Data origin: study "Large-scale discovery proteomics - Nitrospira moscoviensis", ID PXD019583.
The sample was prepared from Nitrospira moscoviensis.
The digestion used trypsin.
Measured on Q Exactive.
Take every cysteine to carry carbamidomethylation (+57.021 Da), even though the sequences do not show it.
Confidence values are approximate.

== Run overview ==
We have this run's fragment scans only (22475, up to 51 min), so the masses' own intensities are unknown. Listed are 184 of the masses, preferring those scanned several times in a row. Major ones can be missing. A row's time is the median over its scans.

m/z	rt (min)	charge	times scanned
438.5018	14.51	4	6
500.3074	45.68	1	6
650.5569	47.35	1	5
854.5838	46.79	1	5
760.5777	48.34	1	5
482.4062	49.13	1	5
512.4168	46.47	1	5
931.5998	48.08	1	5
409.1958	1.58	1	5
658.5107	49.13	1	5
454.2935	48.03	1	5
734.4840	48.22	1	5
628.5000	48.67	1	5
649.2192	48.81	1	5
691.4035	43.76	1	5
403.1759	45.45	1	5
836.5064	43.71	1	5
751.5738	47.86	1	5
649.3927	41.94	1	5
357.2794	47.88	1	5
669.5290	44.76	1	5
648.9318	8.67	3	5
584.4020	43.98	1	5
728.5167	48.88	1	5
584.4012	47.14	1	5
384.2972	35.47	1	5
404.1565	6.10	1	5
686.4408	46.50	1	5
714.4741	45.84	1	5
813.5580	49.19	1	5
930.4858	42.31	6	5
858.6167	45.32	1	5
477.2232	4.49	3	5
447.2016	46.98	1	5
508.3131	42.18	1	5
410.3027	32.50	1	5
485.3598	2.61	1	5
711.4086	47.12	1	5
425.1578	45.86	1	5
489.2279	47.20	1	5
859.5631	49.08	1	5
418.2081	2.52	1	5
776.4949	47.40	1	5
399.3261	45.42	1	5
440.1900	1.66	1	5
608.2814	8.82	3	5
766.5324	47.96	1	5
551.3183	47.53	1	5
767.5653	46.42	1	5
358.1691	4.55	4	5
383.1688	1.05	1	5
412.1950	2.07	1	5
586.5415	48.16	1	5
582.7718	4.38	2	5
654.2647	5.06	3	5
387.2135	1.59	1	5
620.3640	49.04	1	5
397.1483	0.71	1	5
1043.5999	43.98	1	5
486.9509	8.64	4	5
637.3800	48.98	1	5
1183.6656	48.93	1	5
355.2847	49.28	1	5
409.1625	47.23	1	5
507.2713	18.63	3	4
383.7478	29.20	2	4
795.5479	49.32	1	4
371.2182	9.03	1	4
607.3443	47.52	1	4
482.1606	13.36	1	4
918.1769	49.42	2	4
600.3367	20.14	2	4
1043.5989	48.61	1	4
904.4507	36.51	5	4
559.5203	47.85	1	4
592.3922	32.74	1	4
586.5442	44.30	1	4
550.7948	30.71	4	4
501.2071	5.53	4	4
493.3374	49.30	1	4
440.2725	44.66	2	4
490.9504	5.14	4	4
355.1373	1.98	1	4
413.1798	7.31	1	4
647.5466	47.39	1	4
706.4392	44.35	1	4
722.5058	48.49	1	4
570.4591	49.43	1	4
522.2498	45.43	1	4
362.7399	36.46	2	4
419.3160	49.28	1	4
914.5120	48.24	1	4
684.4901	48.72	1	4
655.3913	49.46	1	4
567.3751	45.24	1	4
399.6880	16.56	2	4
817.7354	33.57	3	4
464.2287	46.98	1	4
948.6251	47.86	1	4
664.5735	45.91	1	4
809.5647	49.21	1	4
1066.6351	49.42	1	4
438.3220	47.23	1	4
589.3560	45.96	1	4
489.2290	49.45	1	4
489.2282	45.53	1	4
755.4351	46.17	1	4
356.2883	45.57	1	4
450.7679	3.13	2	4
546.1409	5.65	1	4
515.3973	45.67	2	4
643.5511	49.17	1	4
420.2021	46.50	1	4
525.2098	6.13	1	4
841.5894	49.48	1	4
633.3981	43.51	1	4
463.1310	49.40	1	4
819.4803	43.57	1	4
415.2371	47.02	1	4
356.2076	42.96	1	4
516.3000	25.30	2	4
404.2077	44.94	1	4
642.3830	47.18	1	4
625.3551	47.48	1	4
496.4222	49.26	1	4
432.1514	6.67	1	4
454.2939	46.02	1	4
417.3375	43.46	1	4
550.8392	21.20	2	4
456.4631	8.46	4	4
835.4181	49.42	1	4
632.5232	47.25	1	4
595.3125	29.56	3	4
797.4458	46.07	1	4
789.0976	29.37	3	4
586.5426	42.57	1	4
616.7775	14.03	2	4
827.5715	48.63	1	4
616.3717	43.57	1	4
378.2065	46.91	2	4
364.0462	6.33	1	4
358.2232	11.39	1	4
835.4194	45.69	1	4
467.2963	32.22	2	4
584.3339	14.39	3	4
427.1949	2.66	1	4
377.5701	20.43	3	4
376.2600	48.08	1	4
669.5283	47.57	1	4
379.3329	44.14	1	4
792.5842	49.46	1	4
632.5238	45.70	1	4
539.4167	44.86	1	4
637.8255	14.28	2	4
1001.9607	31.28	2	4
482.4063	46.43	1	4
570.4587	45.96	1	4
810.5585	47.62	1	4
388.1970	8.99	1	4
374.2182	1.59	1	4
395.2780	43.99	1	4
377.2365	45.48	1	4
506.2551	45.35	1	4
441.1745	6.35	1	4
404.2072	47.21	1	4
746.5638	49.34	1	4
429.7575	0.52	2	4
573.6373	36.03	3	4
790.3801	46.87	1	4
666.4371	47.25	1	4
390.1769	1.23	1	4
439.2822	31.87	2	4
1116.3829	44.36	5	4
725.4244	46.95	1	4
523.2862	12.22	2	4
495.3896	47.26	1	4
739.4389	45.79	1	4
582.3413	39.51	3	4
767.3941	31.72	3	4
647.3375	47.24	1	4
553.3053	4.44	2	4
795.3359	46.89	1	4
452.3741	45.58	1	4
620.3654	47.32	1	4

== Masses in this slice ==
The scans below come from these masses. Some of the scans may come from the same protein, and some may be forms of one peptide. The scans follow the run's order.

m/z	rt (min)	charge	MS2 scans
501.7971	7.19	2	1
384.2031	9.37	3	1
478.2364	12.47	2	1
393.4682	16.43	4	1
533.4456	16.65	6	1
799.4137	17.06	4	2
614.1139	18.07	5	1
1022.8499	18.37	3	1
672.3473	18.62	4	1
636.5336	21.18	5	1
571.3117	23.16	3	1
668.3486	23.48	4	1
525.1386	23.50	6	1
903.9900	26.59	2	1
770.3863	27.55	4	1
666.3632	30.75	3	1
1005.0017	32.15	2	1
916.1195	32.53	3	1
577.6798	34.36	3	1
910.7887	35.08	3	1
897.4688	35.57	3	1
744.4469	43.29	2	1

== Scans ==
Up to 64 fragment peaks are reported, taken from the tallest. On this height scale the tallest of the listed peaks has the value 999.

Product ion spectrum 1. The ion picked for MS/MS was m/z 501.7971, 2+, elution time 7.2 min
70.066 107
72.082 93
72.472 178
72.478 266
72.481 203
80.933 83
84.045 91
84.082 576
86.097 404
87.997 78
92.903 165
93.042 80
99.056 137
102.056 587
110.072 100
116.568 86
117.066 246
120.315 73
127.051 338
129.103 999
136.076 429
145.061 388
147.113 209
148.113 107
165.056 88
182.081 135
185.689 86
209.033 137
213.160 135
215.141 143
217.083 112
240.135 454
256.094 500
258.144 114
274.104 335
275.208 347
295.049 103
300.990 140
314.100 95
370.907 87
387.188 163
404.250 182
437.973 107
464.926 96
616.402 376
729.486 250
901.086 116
Peptide: GSELIVEKK
Chance of being right: 0.99
Assigned peaks: 147.113: y1; 275.208: y2; 404.250: y3; 616.402: y5; 729.486: y6; 145.061: b2; 274.104: b3; 387.188: b4; 129.103: y1-18; 127.051: b2-18; 256.094: b3-18; 117.066: a2; 72.082: imm. V; 84.045: imm. E-18; 84.082: imm. K-17; 86.097: imm. L/I; 102.056: imm. E

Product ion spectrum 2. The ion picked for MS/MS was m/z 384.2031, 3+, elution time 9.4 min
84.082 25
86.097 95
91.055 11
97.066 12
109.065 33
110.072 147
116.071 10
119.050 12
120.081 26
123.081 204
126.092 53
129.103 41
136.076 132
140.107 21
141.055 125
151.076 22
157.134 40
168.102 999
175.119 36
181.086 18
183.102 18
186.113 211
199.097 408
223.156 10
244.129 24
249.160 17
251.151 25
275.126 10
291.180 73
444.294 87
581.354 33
Peptide: YLHHLDKPAG
Chance of being right: 0.25
Assigned peaks: 244.129: y3; 249.160: a2; 84.082: imm. K-17; 86.097: imm. L/I; 110.072: imm. H; 136.076: imm. Y

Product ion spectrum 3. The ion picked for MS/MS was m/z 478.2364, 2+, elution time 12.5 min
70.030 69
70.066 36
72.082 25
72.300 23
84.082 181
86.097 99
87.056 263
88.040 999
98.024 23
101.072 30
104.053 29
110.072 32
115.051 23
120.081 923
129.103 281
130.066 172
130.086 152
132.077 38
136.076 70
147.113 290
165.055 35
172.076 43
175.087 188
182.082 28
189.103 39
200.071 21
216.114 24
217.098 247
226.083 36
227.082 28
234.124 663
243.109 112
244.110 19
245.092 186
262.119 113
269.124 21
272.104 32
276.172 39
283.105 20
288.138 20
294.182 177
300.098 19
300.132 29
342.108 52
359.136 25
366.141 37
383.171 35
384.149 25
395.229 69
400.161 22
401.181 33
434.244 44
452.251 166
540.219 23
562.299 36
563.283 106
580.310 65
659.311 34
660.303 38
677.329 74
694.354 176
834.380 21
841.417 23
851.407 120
Peptide: NFNQGTFK
Chance of being right: 0.99
Assigned peaks: 147.113: y1; 294.182: y2; 395.229: y3; 452.251: y4; 580.310: y5; 694.354: y6; 841.417: y7; 262.119: b2; 129.103: y1-18; 130.086: y1-17; 276.172: y2-18; 434.244: y4-18; 562.299: y5-18; 563.283: y5-17; 677.329: y6-17; 244.110: b2-18; 245.092: b2-17; 359.136: b3-17; 87.056: a1; 234.124: a2; 243.109: internal NQ; 300.132: internal NQG; 401.181: internal NQGT; 84.082: imm. K-17; 101.072: imm. Q; 120.081: imm. F

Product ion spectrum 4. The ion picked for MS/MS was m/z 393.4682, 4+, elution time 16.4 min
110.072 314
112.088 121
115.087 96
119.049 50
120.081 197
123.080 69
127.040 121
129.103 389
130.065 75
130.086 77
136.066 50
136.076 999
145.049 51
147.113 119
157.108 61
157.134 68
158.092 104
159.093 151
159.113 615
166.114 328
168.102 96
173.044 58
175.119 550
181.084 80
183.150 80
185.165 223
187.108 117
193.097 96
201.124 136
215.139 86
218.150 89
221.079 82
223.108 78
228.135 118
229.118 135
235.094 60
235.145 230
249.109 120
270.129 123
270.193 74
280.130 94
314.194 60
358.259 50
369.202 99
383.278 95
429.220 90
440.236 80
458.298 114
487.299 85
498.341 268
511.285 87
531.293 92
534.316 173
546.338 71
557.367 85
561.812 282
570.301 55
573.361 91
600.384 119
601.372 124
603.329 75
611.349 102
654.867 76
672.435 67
Peptide: VYSVGDRIQIAGHR
Chance of being right: 0.90
Assigned peaks: 175.119: y1; 369.202: y3; 440.236: y4; 561.812: y10(2+); 611.349: y11(2+); 654.867: y12(2+); 157.108: y1-18; 158.092: y1-17; 235.145: a2; 110.072: imm. H; 112.088: imm. R-17; 136.076: imm. Y

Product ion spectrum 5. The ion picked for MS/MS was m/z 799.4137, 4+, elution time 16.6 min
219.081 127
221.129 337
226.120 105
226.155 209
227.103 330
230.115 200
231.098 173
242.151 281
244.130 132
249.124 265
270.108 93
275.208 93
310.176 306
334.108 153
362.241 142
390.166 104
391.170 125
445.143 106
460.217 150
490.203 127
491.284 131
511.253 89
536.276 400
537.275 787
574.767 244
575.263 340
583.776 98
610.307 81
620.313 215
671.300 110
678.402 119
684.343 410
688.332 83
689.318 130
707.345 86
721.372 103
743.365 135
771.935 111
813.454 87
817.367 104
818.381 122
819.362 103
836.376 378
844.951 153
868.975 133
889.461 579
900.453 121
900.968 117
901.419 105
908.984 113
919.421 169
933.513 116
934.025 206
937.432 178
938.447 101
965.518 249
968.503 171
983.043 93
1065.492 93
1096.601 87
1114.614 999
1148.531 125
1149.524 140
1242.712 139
Peptide: FTDKQSETQTVLQM[+15.9949]ADLKPKPATEESKK
Chance of being right: 0.99
Assigned peaks: 275.208: y2; 362.241: y3; 491.284: y4; 721.372: y6; 889.461: y8; 1114.614: y10; 1242.712: y11; 678.402: y12(2+); 844.951: y15(2+); 908.984: y16(2+); 965.518: y17(2+); 249.124: b2; 620.313: b5; 707.345: b6; 836.376: b7; 937.432: b8; 1065.492: b9; 583.776: b10(2+); 1096.601: y10-18; 900.453: y16-17(2+); 689.318: b6-18; 818.381: b7-18; 819.362: b7-17; 919.421: b8-18; 460.217: b8-18(2+); 1148.531: b10-18; 1149.524: b10-17; 574.767: b10-18(2+); 575.263: b10-17(2+); 221.129: a2; 219.081: internal M[+15.9949]A; 226.155: internal KP; 230.115: internal TQ; 231.098: internal ET; 242.151: internal LQ; 244.130: internal DK; 334.108: internal M[+15.9949]AD

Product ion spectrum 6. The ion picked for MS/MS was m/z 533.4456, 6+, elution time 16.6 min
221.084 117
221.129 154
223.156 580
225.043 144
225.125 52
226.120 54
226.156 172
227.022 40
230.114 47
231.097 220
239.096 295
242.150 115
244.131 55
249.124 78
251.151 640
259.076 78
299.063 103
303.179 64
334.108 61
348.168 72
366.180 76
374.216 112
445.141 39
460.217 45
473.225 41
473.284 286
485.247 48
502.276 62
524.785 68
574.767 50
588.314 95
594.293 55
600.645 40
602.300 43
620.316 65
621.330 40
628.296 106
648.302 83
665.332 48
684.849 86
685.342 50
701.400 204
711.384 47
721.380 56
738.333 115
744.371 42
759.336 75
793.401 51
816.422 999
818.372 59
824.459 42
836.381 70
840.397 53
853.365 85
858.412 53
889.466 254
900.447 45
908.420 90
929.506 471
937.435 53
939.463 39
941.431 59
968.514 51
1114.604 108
Peptide: FTDKQSETQTVLQM[+15.9949]ADLKPKPATEESKK as its M+1 isotope
Chance of being right: 0.85
Assigned peaks: 721.380: y6; 889.466: y8; 1114.604: y10; 249.124: b2; 620.316: b5; 836.381: b7; 937.435: b8; 900.447: y16-17(2+); 602.300: b5-18; 818.372: b7-18; 460.217: b8-18(2+); 574.767: b10-18(2+); 221.129: a2

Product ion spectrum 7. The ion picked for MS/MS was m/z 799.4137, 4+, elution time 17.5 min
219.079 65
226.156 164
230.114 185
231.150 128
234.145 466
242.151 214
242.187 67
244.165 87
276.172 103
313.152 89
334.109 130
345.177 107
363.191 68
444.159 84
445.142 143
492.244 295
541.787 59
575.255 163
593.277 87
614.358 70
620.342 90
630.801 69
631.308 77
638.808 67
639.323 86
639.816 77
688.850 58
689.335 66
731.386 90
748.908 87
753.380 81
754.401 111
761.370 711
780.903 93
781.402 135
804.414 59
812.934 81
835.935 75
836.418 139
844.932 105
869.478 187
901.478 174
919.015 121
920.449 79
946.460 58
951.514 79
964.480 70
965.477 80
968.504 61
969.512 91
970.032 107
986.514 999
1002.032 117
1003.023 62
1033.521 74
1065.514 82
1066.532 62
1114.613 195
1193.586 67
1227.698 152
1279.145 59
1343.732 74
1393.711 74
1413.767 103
Peptide: KFTDKQSETQTVLQM[+15.9949]ADLKPKPATEESK
Chance of being right: 0.99
Assigned peaks: 234.145: y2; 363.191: y3; 593.277: y5; 761.370: y7; 986.514: y9; 1114.613: y10; 1227.698: y11; 614.358: y11(2+); 1413.767: y13; 780.903: y14(2+); 844.932: y15(2+); 901.478: y16(2+); 276.172: b2; 492.244: b4; 620.342: b5; 964.480: b8; 1065.514: b9; 1193.586: b10; 1393.711: b12; 345.177: y3-18; 968.504: y9-18; 748.908: y14-64(2+); 812.934: y15-64(2+); 835.935: y15-18(2+); 836.418: y15-17(2+); 869.478: y16-64(2+); 1279.145: y23-18(2+); 731.386: b6-17; 946.460: b8-18; 638.808: b11-18(2+); 688.850: b12-17(2+); 219.079: internal M[+15.9949]A; 226.156: internal KP; 230.114: internal TQ; 242.151: internal LQ; 242.187: internal LK; 334.109: internal M[+15.9949]AD; 781.402: y14(2+)+i; 965.477: b8+i

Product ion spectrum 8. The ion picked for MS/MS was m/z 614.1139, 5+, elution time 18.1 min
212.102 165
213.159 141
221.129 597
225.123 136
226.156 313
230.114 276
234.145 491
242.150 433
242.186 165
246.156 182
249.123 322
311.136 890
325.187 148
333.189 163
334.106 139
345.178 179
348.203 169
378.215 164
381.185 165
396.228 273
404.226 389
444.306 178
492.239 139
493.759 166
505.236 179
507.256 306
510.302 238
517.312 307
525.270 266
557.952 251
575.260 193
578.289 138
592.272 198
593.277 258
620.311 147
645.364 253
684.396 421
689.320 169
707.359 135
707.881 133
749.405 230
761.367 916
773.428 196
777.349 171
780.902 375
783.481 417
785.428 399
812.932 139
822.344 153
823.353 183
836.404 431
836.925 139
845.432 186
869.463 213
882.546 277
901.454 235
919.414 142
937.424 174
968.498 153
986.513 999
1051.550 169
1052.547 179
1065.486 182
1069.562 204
Relative to scan 5, this peptide measures about 128.09 Da lighter. Recurring here: that scan's b2, b5, b8 and b9. Moved by the same mass, divided by the ion's charge: that scan's y3 to 234.145 (y2 here), y6 to 593.277 (y5 here), y8 to 761.367 (y7 here), y10 to 986.513 (y9 here), y15(2+) to 780.902 (y14(2+) here).
Peptide: FTDKQSETQTVLQM[+15.9949]ADLKPKPATEESK
Chance of being right: 0.90
Assigned peaks: 234.145: y2; 593.277: y5; 761.367: y7; 381.185: y7(2+); 986.513: y9; 493.759: y9(2+); 780.902: y14(2+); 249.123: b2; 492.239: b4; 620.311: b5; 937.424: b8; 1065.486: b9; 345.178: y3-18; 575.260: y5-18; 968.498: y9-18; 836.404: y15-17(2+); 689.320: b6-18; 919.414: b8-18; 221.129: a2; 334.106: internal M[+15.9949]AD

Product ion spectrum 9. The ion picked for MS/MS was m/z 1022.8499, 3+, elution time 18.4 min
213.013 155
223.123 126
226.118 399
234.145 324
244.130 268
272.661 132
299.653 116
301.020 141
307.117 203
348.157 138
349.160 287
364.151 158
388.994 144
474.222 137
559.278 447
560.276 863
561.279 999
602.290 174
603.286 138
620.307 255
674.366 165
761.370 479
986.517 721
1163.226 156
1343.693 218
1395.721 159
Same neutral mass as scan 8, in a different charge state and at about the same time. The peaks in common include scan 8's b5, y2, y7 and y9.
Peptide: FTDKQSETQTVLQM[+15.9949]ADLKPKPATEESK
Chance of being right: 0.60
Assigned peaks: 234.145: y2; 761.370: y7; 986.517: y9; 364.151: b3; 620.307: b5; 474.222: y4-18; 602.290: b5-18

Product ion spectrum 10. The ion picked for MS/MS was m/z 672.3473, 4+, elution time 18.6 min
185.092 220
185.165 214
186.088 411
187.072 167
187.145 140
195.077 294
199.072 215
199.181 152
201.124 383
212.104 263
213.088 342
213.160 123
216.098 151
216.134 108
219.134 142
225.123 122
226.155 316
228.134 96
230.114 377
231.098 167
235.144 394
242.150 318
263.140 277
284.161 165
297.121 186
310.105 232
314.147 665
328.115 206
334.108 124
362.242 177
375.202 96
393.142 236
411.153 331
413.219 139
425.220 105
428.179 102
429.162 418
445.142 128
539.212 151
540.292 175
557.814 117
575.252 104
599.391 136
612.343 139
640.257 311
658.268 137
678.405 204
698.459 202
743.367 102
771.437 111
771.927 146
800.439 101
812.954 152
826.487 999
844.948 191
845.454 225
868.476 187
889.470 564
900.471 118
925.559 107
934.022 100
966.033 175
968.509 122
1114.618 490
Against scan 5, this peptide measures about 508.27 Da lighter. Shared peaks include scan 5's y3, y8, y10, y12(2+) and y15(2+). Moved by the same mass: scan 5's b7 to 328.115 (b3 here), b8 to 429.162 (b4 here).
Peptide: [-17.0265]-QSETQTVLQM[+15.9949]ADLKPKPATEESKK
Chance of being right: 0.90
Assigned peaks: 362.242: y3; 889.470: y8; 1114.618: y10; 557.814: y10(2+); 678.405: y12(2+); 771.437: y14(2+); 844.948: y15(2+); 199.072: b2; 328.115: b3; 429.162: b4; 658.268: b6; 812.954: y15-64(2+); 900.471: y16-17(2+); 310.105: b3-18; 411.153: b4-18; 539.212: b5-18; 640.257: b6-18; 334.108: internal M[+15.9949]AD; 845.454: y15(2+)+i

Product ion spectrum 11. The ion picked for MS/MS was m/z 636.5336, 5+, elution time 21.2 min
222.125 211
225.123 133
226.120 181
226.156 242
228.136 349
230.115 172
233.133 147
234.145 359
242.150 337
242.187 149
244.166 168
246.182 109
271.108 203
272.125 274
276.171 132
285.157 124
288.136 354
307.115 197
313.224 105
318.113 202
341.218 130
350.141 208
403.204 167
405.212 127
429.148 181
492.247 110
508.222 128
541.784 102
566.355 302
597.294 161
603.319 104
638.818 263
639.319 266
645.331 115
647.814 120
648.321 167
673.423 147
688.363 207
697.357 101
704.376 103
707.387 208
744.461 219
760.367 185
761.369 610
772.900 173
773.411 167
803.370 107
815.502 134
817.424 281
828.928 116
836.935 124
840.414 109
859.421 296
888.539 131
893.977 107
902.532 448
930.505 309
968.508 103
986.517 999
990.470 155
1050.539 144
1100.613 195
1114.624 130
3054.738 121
Against scan 7, the neutral mass is about 15.99 Da lighter. The peaks in common include that scan's b2, b4, y2, y7, y9 and y10. Moved by the same mass, divided by the ion's charge: that scan's y14(2+) to 772.900, y15(2+) to 836.935.
Peptide: KFTDKQSETQTVLQMADLKPKPATEESK
Chance of being right: 0.90
Assigned peaks: 234.145: y2; 761.369: y7; 986.517: y9; 1114.624: y10; 707.387: y13(2+); 772.900: y14(2+); 836.935: y15(2+); 968.508: y26(3+); 276.171: b2; 492.247: b4; 597.294: b10(2+); 647.814: b11(2+); 697.357: b12(2+); 288.136: y5-18(2+); 603.319: b5-17; 817.424: b7-18; 638.818: b11-18(2+); 318.113: internal MAD; 341.218: internal VLQ; 639.319: b11-18(2+)+i; 648.321: b11(2+)+i

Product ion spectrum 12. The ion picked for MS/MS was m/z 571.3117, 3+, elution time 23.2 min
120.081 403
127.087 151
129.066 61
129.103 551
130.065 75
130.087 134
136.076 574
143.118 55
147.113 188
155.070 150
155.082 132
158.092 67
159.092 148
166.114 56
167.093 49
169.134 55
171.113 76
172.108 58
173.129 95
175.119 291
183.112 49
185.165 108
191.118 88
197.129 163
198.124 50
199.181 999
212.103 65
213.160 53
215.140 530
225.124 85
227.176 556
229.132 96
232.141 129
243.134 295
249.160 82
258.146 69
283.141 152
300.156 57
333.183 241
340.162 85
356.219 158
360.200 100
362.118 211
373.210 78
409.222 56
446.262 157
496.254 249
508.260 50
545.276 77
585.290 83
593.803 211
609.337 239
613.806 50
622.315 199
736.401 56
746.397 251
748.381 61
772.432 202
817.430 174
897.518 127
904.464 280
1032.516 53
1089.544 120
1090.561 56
Peptide: LLEIGPGQSAHLYTGR
Chance of being right: 0.99
Assigned peaks: 175.119: y1; 232.141: y2; 496.254: y4; 609.337: y5; 746.397: y6; 817.430: y7; 409.222: y7(2+); 904.464: y8; 1032.516: y9; 1089.544: y10; 545.276: y10(2+); 593.803: y11(2+); 622.315: y12(2+); 227.176: b2; 356.219: b3; 158.092: y1-17; 585.290: y11-17(2+); 613.806: y12-17(2+); 199.181: a2; 127.087: internal GP-28; 143.118: internal IG-28; 155.082: internal GP; 171.113: internal IG; 212.103: internal GPG; 215.140: internal LE-28; 225.124: internal LE-18; 243.134: internal LE; 283.141: internal PGQ; 300.156: internal EIG; 340.162: internal GPGQ; 136.076: imm. Y

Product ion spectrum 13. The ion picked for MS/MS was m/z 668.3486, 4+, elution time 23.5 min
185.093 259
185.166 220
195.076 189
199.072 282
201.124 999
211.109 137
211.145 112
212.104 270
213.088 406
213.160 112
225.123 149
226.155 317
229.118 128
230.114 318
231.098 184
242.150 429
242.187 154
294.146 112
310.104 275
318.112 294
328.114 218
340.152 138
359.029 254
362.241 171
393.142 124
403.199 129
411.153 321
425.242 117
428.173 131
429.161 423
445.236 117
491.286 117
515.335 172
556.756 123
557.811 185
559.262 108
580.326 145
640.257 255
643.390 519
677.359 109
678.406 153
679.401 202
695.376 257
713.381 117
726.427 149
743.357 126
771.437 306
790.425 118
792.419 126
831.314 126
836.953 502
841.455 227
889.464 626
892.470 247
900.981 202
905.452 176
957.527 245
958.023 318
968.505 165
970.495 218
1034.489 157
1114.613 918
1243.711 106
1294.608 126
Against scan 10, the neutral mass is about 15.99 Da lighter. Recurring here: scan 10's b3, b4, y3, y8, y10, y10(2+), y12(2+) and y14(2+). Moved by the same mass, divided by the ion's charge: scan 10's y15(2+) to 836.953.
Peptide: [-17.0265]-QSETQTVLQMADLKPKPATEESKK
Chance of being right: 0.99
Assigned peaks: 362.241: y3; 491.286: y4; 792.419: y7; 889.464: y8; 445.236: y8(2+); 1114.613: y10; 557.811: y10(2+); 678.406: y12(2+); 771.437: y14(2+); 836.953: y15(2+); 900.981: y16(2+); 957.527: y17(2+); 199.072: b2; 328.114: b3; 429.161: b4; 892.470: y16-17(2+); 310.104: b3-18; 411.153: b4-18; 640.257: b6-18; 318.112: internal MAD; 958.023: y17(2+)+i

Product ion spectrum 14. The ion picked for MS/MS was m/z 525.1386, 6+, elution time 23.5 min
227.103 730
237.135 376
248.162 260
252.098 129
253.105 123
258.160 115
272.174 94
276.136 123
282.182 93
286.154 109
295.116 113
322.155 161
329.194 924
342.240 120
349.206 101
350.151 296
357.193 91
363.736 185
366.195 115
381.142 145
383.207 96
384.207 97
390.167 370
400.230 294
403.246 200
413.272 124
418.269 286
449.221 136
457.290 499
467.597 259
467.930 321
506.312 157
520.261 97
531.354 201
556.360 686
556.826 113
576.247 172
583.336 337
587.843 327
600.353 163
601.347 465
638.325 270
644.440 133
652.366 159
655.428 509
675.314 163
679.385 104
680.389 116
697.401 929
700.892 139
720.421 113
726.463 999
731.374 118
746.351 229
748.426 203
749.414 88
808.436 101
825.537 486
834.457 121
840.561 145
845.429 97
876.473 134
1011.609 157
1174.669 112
Peptide: HVFEKENERVLESGGKPALGKPVLLGITK
Chance of being right: 0.90
Assigned peaks: 248.162: y2; 418.269: y4; 531.354: y5; 644.440: y6; 840.561: y8; 237.135: b2; 384.207: b3; 366.195: b3-18
Further peaks fit a co-eluting peptide: GNPEYWVAVVKPGR (3+, m/z 524.62): 329.194: y3; 457.290: y4; 556.360: y5; 655.428: y6; 726.463: y7; 825.537: y8

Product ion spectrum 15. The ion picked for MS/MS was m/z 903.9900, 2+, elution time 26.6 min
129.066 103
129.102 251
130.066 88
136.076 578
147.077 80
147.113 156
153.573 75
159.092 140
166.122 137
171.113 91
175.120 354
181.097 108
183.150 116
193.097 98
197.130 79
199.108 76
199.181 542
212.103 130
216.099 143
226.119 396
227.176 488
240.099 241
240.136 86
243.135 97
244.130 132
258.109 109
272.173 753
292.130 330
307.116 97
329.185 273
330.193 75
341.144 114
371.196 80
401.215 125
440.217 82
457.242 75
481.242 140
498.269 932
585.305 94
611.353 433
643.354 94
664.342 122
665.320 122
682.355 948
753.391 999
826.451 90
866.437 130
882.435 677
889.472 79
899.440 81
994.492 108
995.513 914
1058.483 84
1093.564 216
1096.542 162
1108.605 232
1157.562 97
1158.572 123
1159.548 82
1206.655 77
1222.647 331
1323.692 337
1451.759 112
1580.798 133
Peptide: LLEQTNLLEAPSPEPR
Chance of being right: 0.99
Assigned peaks: 175.120: y1; 272.173: y2; 401.215: y3; 498.269: y4; 585.305: y5; 682.355: y6; 753.391: y7; 882.435: y8; 995.513: y9; 1108.605: y10; 1323.692: y12; 1451.759: y13; 1580.798: y14; 227.176: b2; 481.242: y4-17; 664.342: y6-18; 199.181: a2; 216.099: internal TN; 240.099: internal EQ-18; 243.135: internal LE; 258.109: internal EQ; 329.185: internal TNL; 371.196: internal LEQ; 457.242: internal QTNL

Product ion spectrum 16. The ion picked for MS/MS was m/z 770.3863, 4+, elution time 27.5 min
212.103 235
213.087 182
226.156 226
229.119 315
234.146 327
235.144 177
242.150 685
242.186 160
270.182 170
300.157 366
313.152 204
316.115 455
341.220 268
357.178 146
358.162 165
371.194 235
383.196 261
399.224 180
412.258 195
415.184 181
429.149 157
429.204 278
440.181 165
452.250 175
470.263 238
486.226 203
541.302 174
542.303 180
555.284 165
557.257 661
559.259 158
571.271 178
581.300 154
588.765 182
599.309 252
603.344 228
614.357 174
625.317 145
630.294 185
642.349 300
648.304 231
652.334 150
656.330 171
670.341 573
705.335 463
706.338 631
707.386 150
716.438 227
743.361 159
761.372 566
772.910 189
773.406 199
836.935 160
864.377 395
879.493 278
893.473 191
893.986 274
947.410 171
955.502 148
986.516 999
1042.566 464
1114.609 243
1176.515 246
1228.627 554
Peptide: [+27.9949]-FTDKQSETQTVLQMADLKPKPATEESK
Chance of being right: 0.35
Assigned peaks: 234.146: y2; 761.372: y7; 986.516: y9; 1114.609: y10; 614.357: y11(2+); 707.386: y13(2+); 772.910: y14(2+); 836.935: y15(2+); 893.473: y16(2+); 648.304: b5; 864.377: b7; 773.406: b20(3+); 743.361: y7-18; 630.294: b5-18; 947.410: b8-18; 1176.515: b10-18; 588.765: b10-18(2+); 300.157: internal ADL; 341.220: internal VLQ

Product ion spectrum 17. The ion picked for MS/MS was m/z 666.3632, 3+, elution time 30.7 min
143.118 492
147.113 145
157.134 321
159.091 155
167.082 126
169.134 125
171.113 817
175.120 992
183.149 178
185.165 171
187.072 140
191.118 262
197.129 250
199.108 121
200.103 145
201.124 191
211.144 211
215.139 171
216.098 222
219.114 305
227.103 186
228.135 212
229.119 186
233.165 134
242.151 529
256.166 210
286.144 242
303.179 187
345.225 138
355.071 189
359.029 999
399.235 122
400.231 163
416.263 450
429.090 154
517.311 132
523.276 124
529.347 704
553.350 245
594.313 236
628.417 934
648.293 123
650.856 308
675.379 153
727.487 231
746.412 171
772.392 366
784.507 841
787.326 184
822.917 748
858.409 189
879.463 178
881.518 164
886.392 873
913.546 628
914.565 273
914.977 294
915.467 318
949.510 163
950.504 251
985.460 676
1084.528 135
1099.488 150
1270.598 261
Peptide: VGIDDRDDVVEGVVLLQR
Chance of being right: 0.99
Assigned peaks: 175.120: y1; 303.179: y2; 416.263: y3; 529.347: y4; 628.417: y5; 727.487: y6; 784.507: y7; 913.546: y8; 949.510: y17(2+); 886.392: b8; 985.460: b9; 1084.528: b10; 1270.598: b12; 399.235: y3-17; 256.166: internal GVV

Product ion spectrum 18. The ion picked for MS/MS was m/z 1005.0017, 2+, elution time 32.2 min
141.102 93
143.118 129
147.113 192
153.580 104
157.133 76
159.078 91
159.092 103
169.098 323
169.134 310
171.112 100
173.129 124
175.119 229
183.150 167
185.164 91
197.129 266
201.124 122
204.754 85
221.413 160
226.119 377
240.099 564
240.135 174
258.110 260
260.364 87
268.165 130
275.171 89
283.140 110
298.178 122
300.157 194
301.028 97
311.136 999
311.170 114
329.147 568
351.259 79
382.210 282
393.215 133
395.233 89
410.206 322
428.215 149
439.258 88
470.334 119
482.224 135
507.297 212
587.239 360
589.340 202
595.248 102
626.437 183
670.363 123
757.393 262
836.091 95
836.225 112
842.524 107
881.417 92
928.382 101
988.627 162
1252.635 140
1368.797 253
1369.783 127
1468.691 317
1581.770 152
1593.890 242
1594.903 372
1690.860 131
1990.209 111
Peptide: EQAVISEID[-18.0106]GEVSYGGFVK
Chance of being right: 0.65
Next best: EQAVISEIDGE[-18.0106]VSYGGFVK 0.20
Assigned peaks (first sequence): 147.113: y1; 507.297: y5; 670.363: y6; 757.393: y7; 1252.635: y12; 1468.691: y14; 1581.770: y15; 258.110: b2; 329.147: b3; 428.215: b4; 240.099: b2-18; 311.136: b3-18; 410.206: b4-18

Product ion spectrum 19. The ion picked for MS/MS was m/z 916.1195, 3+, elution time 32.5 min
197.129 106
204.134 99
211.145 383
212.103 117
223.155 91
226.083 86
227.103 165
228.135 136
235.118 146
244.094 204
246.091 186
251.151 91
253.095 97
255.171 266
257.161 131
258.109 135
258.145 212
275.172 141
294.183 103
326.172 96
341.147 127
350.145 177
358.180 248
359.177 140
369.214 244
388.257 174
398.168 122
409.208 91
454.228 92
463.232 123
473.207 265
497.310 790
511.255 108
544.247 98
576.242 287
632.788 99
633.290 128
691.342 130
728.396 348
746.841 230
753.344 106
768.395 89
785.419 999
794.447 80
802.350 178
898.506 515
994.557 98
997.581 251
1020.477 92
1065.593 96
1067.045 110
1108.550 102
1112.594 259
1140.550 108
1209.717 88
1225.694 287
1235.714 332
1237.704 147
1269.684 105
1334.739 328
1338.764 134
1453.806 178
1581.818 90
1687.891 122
Peptide: AGEPLM[+15.9949]DGSANPHDILDVLGPNELQK
Chance of being right: 0.90
Assigned peaks: 275.172: y2; 388.257: y3; 728.396: y6; 785.419: y7; 898.506: y8; 997.581: y9; 1112.594: y10; 1225.694: y11; 1338.764: y12; 1453.806: y13; 1687.891: y15; 258.109: b3; 257.161: y2-18; 258.145: y2-17; 768.395: y7-17; 341.147: internal PNE; 350.145: internal PHD; 358.180: internal PLM[+15.9949]; 398.168: internal GPNE; 454.228: internal PNEL; 463.232: internal PHDI; 473.207: internal PLM[+15.9949]D; 691.342: internal PHDILD

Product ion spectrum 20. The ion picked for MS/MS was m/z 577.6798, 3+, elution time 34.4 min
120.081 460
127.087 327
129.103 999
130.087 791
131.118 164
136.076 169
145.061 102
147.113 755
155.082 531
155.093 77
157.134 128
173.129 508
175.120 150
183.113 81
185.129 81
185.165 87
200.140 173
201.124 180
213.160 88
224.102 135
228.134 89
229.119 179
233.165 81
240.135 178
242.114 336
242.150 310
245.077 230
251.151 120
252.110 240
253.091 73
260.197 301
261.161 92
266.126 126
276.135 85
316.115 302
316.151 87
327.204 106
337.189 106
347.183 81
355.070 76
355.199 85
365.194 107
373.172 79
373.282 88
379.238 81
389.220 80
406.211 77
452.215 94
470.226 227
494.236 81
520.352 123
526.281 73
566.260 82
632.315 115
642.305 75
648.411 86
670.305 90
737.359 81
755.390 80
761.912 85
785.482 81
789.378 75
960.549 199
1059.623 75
Peptide: LQVLAFVTTQLVKDR
Chance of being right: 0.90
Assigned peaks: 175.120: y1; 960.549: y8; 1059.623: y9; 242.150: b2; 120.081: imm. F

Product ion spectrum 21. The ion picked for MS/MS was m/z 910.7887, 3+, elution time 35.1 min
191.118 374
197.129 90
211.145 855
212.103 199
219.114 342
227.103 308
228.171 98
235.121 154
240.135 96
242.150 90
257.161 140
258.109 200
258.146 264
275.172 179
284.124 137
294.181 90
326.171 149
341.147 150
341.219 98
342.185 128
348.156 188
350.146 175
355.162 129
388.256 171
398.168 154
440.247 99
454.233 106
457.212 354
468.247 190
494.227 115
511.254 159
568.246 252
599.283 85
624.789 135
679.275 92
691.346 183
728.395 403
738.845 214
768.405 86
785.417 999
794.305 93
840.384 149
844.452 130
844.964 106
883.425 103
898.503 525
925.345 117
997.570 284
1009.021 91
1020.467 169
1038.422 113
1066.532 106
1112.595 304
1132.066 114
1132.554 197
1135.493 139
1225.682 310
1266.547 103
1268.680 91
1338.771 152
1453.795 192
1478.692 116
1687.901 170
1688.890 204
Compared with scan 19, this peptide measures about 15.99 Da lighter. The peaks in common include scan 19's y7, y8, y9, y10, y11, y12, y13 and y15.
Peptide: AGEPLMDGSANPHDILDVLGPNELQK
Chance of being right: 0.99
Assigned peaks: 275.172: y2; 388.256: y3; 728.395: y6; 785.417: y7; 898.503: y8; 997.570: y9; 1112.595: y10; 1225.682: y11; 1338.771: y12; 1453.795: y13; 1687.901: y15; 844.452: y15(2+); 1009.021: y19(2+); 1066.532: y20(2+); 1132.066: y21(2+); 258.109: b3; 355.162: b4; 468.247: b5; 599.283: b6; 257.161: y2-18; 258.146: y2-17; 284.124: internal GEP; 341.147: internal PNE; 342.185: internal PLM; 350.146: internal PHD; 398.168: internal GPNE; 454.233: internal PNEL; 457.212: internal PLMD; 691.346: internal PHDILD; 1688.890: y15+i

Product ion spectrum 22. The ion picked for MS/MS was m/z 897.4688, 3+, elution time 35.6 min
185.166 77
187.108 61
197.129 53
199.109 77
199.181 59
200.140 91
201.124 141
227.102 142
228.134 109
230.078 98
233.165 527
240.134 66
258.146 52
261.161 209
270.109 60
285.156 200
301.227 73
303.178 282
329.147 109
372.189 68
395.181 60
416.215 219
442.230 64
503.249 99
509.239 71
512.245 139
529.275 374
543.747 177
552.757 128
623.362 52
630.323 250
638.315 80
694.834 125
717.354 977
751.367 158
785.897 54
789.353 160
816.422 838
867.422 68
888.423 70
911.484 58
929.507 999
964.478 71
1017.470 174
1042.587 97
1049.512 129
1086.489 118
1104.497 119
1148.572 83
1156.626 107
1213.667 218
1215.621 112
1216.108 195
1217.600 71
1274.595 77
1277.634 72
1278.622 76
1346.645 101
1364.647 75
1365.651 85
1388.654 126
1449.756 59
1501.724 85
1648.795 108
Peptide: FLPEYRQDVESIGNILVSTPEGAR
Chance of being right: 0.99
Assigned peaks: 303.178: y3; 529.275: y5; 630.323: y6; 717.354: y7; 816.422: y8; 929.507: y9; 1042.587: y10; 1156.626: y11; 1213.667: y12; 1215.621: y22(2+); 261.161: b2; 1049.512: b8; 1148.572: b9; 1277.634: b10; 1364.647: b11; 1648.795: b14; 512.245: y5-17; 911.484: y9-18; 1346.645: b11-18; 233.165: a2; 187.108: internal VS; 199.109: internal TP; 200.140: internal NI-28; 201.124: internal SI; 227.102: internal PE; 228.134: internal NI; 240.134: internal SIG-18; 258.146: internal SIG; 285.156: internal IGN; 372.189: internal SIGN; 503.249: internal LPEY; 789.353: internal PEYRQD; 1365.651: b11+i

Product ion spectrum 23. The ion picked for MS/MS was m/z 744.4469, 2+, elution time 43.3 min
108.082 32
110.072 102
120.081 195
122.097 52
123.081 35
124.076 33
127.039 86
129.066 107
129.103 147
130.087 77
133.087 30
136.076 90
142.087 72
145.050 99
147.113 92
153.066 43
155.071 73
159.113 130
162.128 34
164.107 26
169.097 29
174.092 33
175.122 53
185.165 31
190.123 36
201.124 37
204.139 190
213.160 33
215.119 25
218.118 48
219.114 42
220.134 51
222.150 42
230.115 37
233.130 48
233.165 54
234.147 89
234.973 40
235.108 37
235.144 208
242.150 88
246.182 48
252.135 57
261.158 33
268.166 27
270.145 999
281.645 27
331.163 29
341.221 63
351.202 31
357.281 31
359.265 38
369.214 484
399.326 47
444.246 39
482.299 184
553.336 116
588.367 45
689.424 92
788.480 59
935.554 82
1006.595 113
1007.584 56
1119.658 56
Peptide: [+27.9949]-LQVLAFVTTQLVK
Chance of being right: 0.90
Assigned peaks: 147.113: y1; 246.182: y2; 359.265: y3; 588.367: y5; 689.424: y6; 788.480: y7; 935.554: y8; 1006.595: y9; 142.087: b1; 270.145: b2; 369.214: b3; 482.299: b4; 553.336: b5; 129.103: y1-18; 130.087: y1-17; 252.135: b2-18; 351.202: b3-18; 242.150: a2; 341.221: a3; 185.165: internal VL-28; 201.124: internal VT; 213.160: internal VL; 219.114: internal AF; 230.115: internal TQ; 331.163: internal TTQ; 444.246: internal TTQL; 120.081: imm. F

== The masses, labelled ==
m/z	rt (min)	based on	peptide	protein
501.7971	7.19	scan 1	GSELIVEKK	Putative Nitrite oxidoreductase, cytochrome c containing membrane subunit (A0A0K2GHE3)
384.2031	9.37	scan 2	YLHHLDKPAG (only a guess)	Mechanosensitive ion channel family protein (A0A0K2GJQ5), if the peptide is right
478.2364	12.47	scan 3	NFNQGTFK	Putative Nitrite oxidoreductase, cytochrome c containing membrane subunit (A0A0K2GHE3)
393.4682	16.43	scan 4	VYSVGDRIQIAGHR	Mechanosensitive ion channel family protein (A0A0K2GJQ5)
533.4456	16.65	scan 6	FTDKQSETQTVLQM[+15.9949]ADLKPKPATEESKK as its M+1 isotope	Putative Nitrite oxidoreductase, cytochrome c containing membrane subunit (A0A0K2GHE3)
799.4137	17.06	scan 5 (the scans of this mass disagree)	FTDKQSETQTVLQM[+15.9949]ADLKPKPATEESKK	Putative Nitrite oxidoreductase, cytochrome c containing membrane subunit (A0A0K2GHE3)
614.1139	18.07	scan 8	FTDKQSETQTVLQM[+15.9949]ADLKPKPATEESK	Putative Nitrite oxidoreductase, cytochrome c containing membrane subunit (A0A0K2GHE3)
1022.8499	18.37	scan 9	FTDKQSETQTVLQM[+15.9949]ADLKPKPATEESK (uncertain)	Putative Nitrite oxidoreductase, cytochrome c containing membrane subunit (A0A0K2GHE3), if the peptide is right
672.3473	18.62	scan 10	[-17.0265]-QSETQTVLQM[+15.9949]ADLKPKPATEESKK	Putative Nitrite oxidoreductase, cytochrome c containing membrane subunit (A0A0K2GHE3)
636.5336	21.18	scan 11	KFTDKQSETQTVLQMADLKPKPATEESK	Putative Nitrite oxidoreductase, cytochrome c containing membrane subunit (A0A0K2GHE3)
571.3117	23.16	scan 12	LLEIGPGQSAHLYTGR	Mechanosensitive ion channel family protein (A0A0K2GJQ5)
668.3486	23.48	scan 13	[-17.0265]-QSETQTVLQMADLKPKPATEESKK	Putative Nitrite oxidoreductase, cytochrome c containing membrane subunit (A0A0K2GHE3)
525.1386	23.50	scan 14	HVFEKENERVLESGGKPALGKPVLLGITK	rpoC
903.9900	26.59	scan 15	LLEQTNLLEAPSPEPR	Mechanosensitive ion channel family protein (A0A0K2GJQ5)
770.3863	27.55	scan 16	[+27.9949]-FTDKQSETQTVLQMADLKPKPATEESK (only a guess)	Putative Nitrite oxidoreductase, cytochrome c containing membrane subunit (A0A0K2GHE3), if the peptide is right
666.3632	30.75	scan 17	VGIDDRDDVVEGVVLLQR	Putative Heavy metal efflux pump, CzcA family, Acriflavine resistance protein B (A0A0K2GCY9)
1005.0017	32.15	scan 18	EQAVISEID[-18.0106]GEVSYGGFVK (site uncertain)	rpoC
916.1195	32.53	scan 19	AGEPLM[+15.9949]DGSANPHDILDVLGPNELQK	rpoC
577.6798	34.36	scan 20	LQVLAFVTTQLVKDR	Putative Nitrite oxidoreductase, cytochrome c containing membrane subunit (A0A0K2GHE3)
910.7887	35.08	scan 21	AGEPLMDGSANPHDILDVLGPNELQK	rpoC
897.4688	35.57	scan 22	FLPEYRQDVESIGNILVSTPEGAR	Putative Heavy metal efflux pump, CzcA family, Acriflavine resistance protein B (A0A0K2GCY9)
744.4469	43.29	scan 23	[+27.9949]-LQVLAFVTTQLVK	Putative Nitrite oxidoreductase, cytochrome c containing membrane subunit (A0A0K2GHE3)

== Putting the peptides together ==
- Scans 1, 3, 5, 6, 7, 8, 10, 11, 13, 20 and 23: 8 peptides of Putative Nitrite oxidoreductase, cytochrome c containing membrane subunit (NITMOv2_3640, A0A0K2GHE3). These scans cover residues 89-96, 146-189 and 191-199 of its 591 residues. Scans 9 and 16 may belong here too.
- Scans 4, 12 and 15: 3 peptides of Mechanosensitive ion channel family protein (NITMOv2_4803, A0A0K2GJQ5). These scans cover residues 119-132, 145-160 and 226-241 of its 285 residues. Scan 2 may belong here too.
- Scans 14, 18, 19 and 21: 3 peptides of DNA-directed RNA polymerase subunit beta' (rpoC, A0A0K2G9J9). These scans cover residues 1142-1160, 1195-1220 and 1272-1300 of its 1395 residues.
- Scans 17 and 22: 2 peptides of Putative Heavy metal efflux pump, CzcA family, Acriflavine resistance protein B (NITMOv2_2410, A0A0K2GCY9). These scans cover residues 271-288 and 759-782 of its 1025 residues.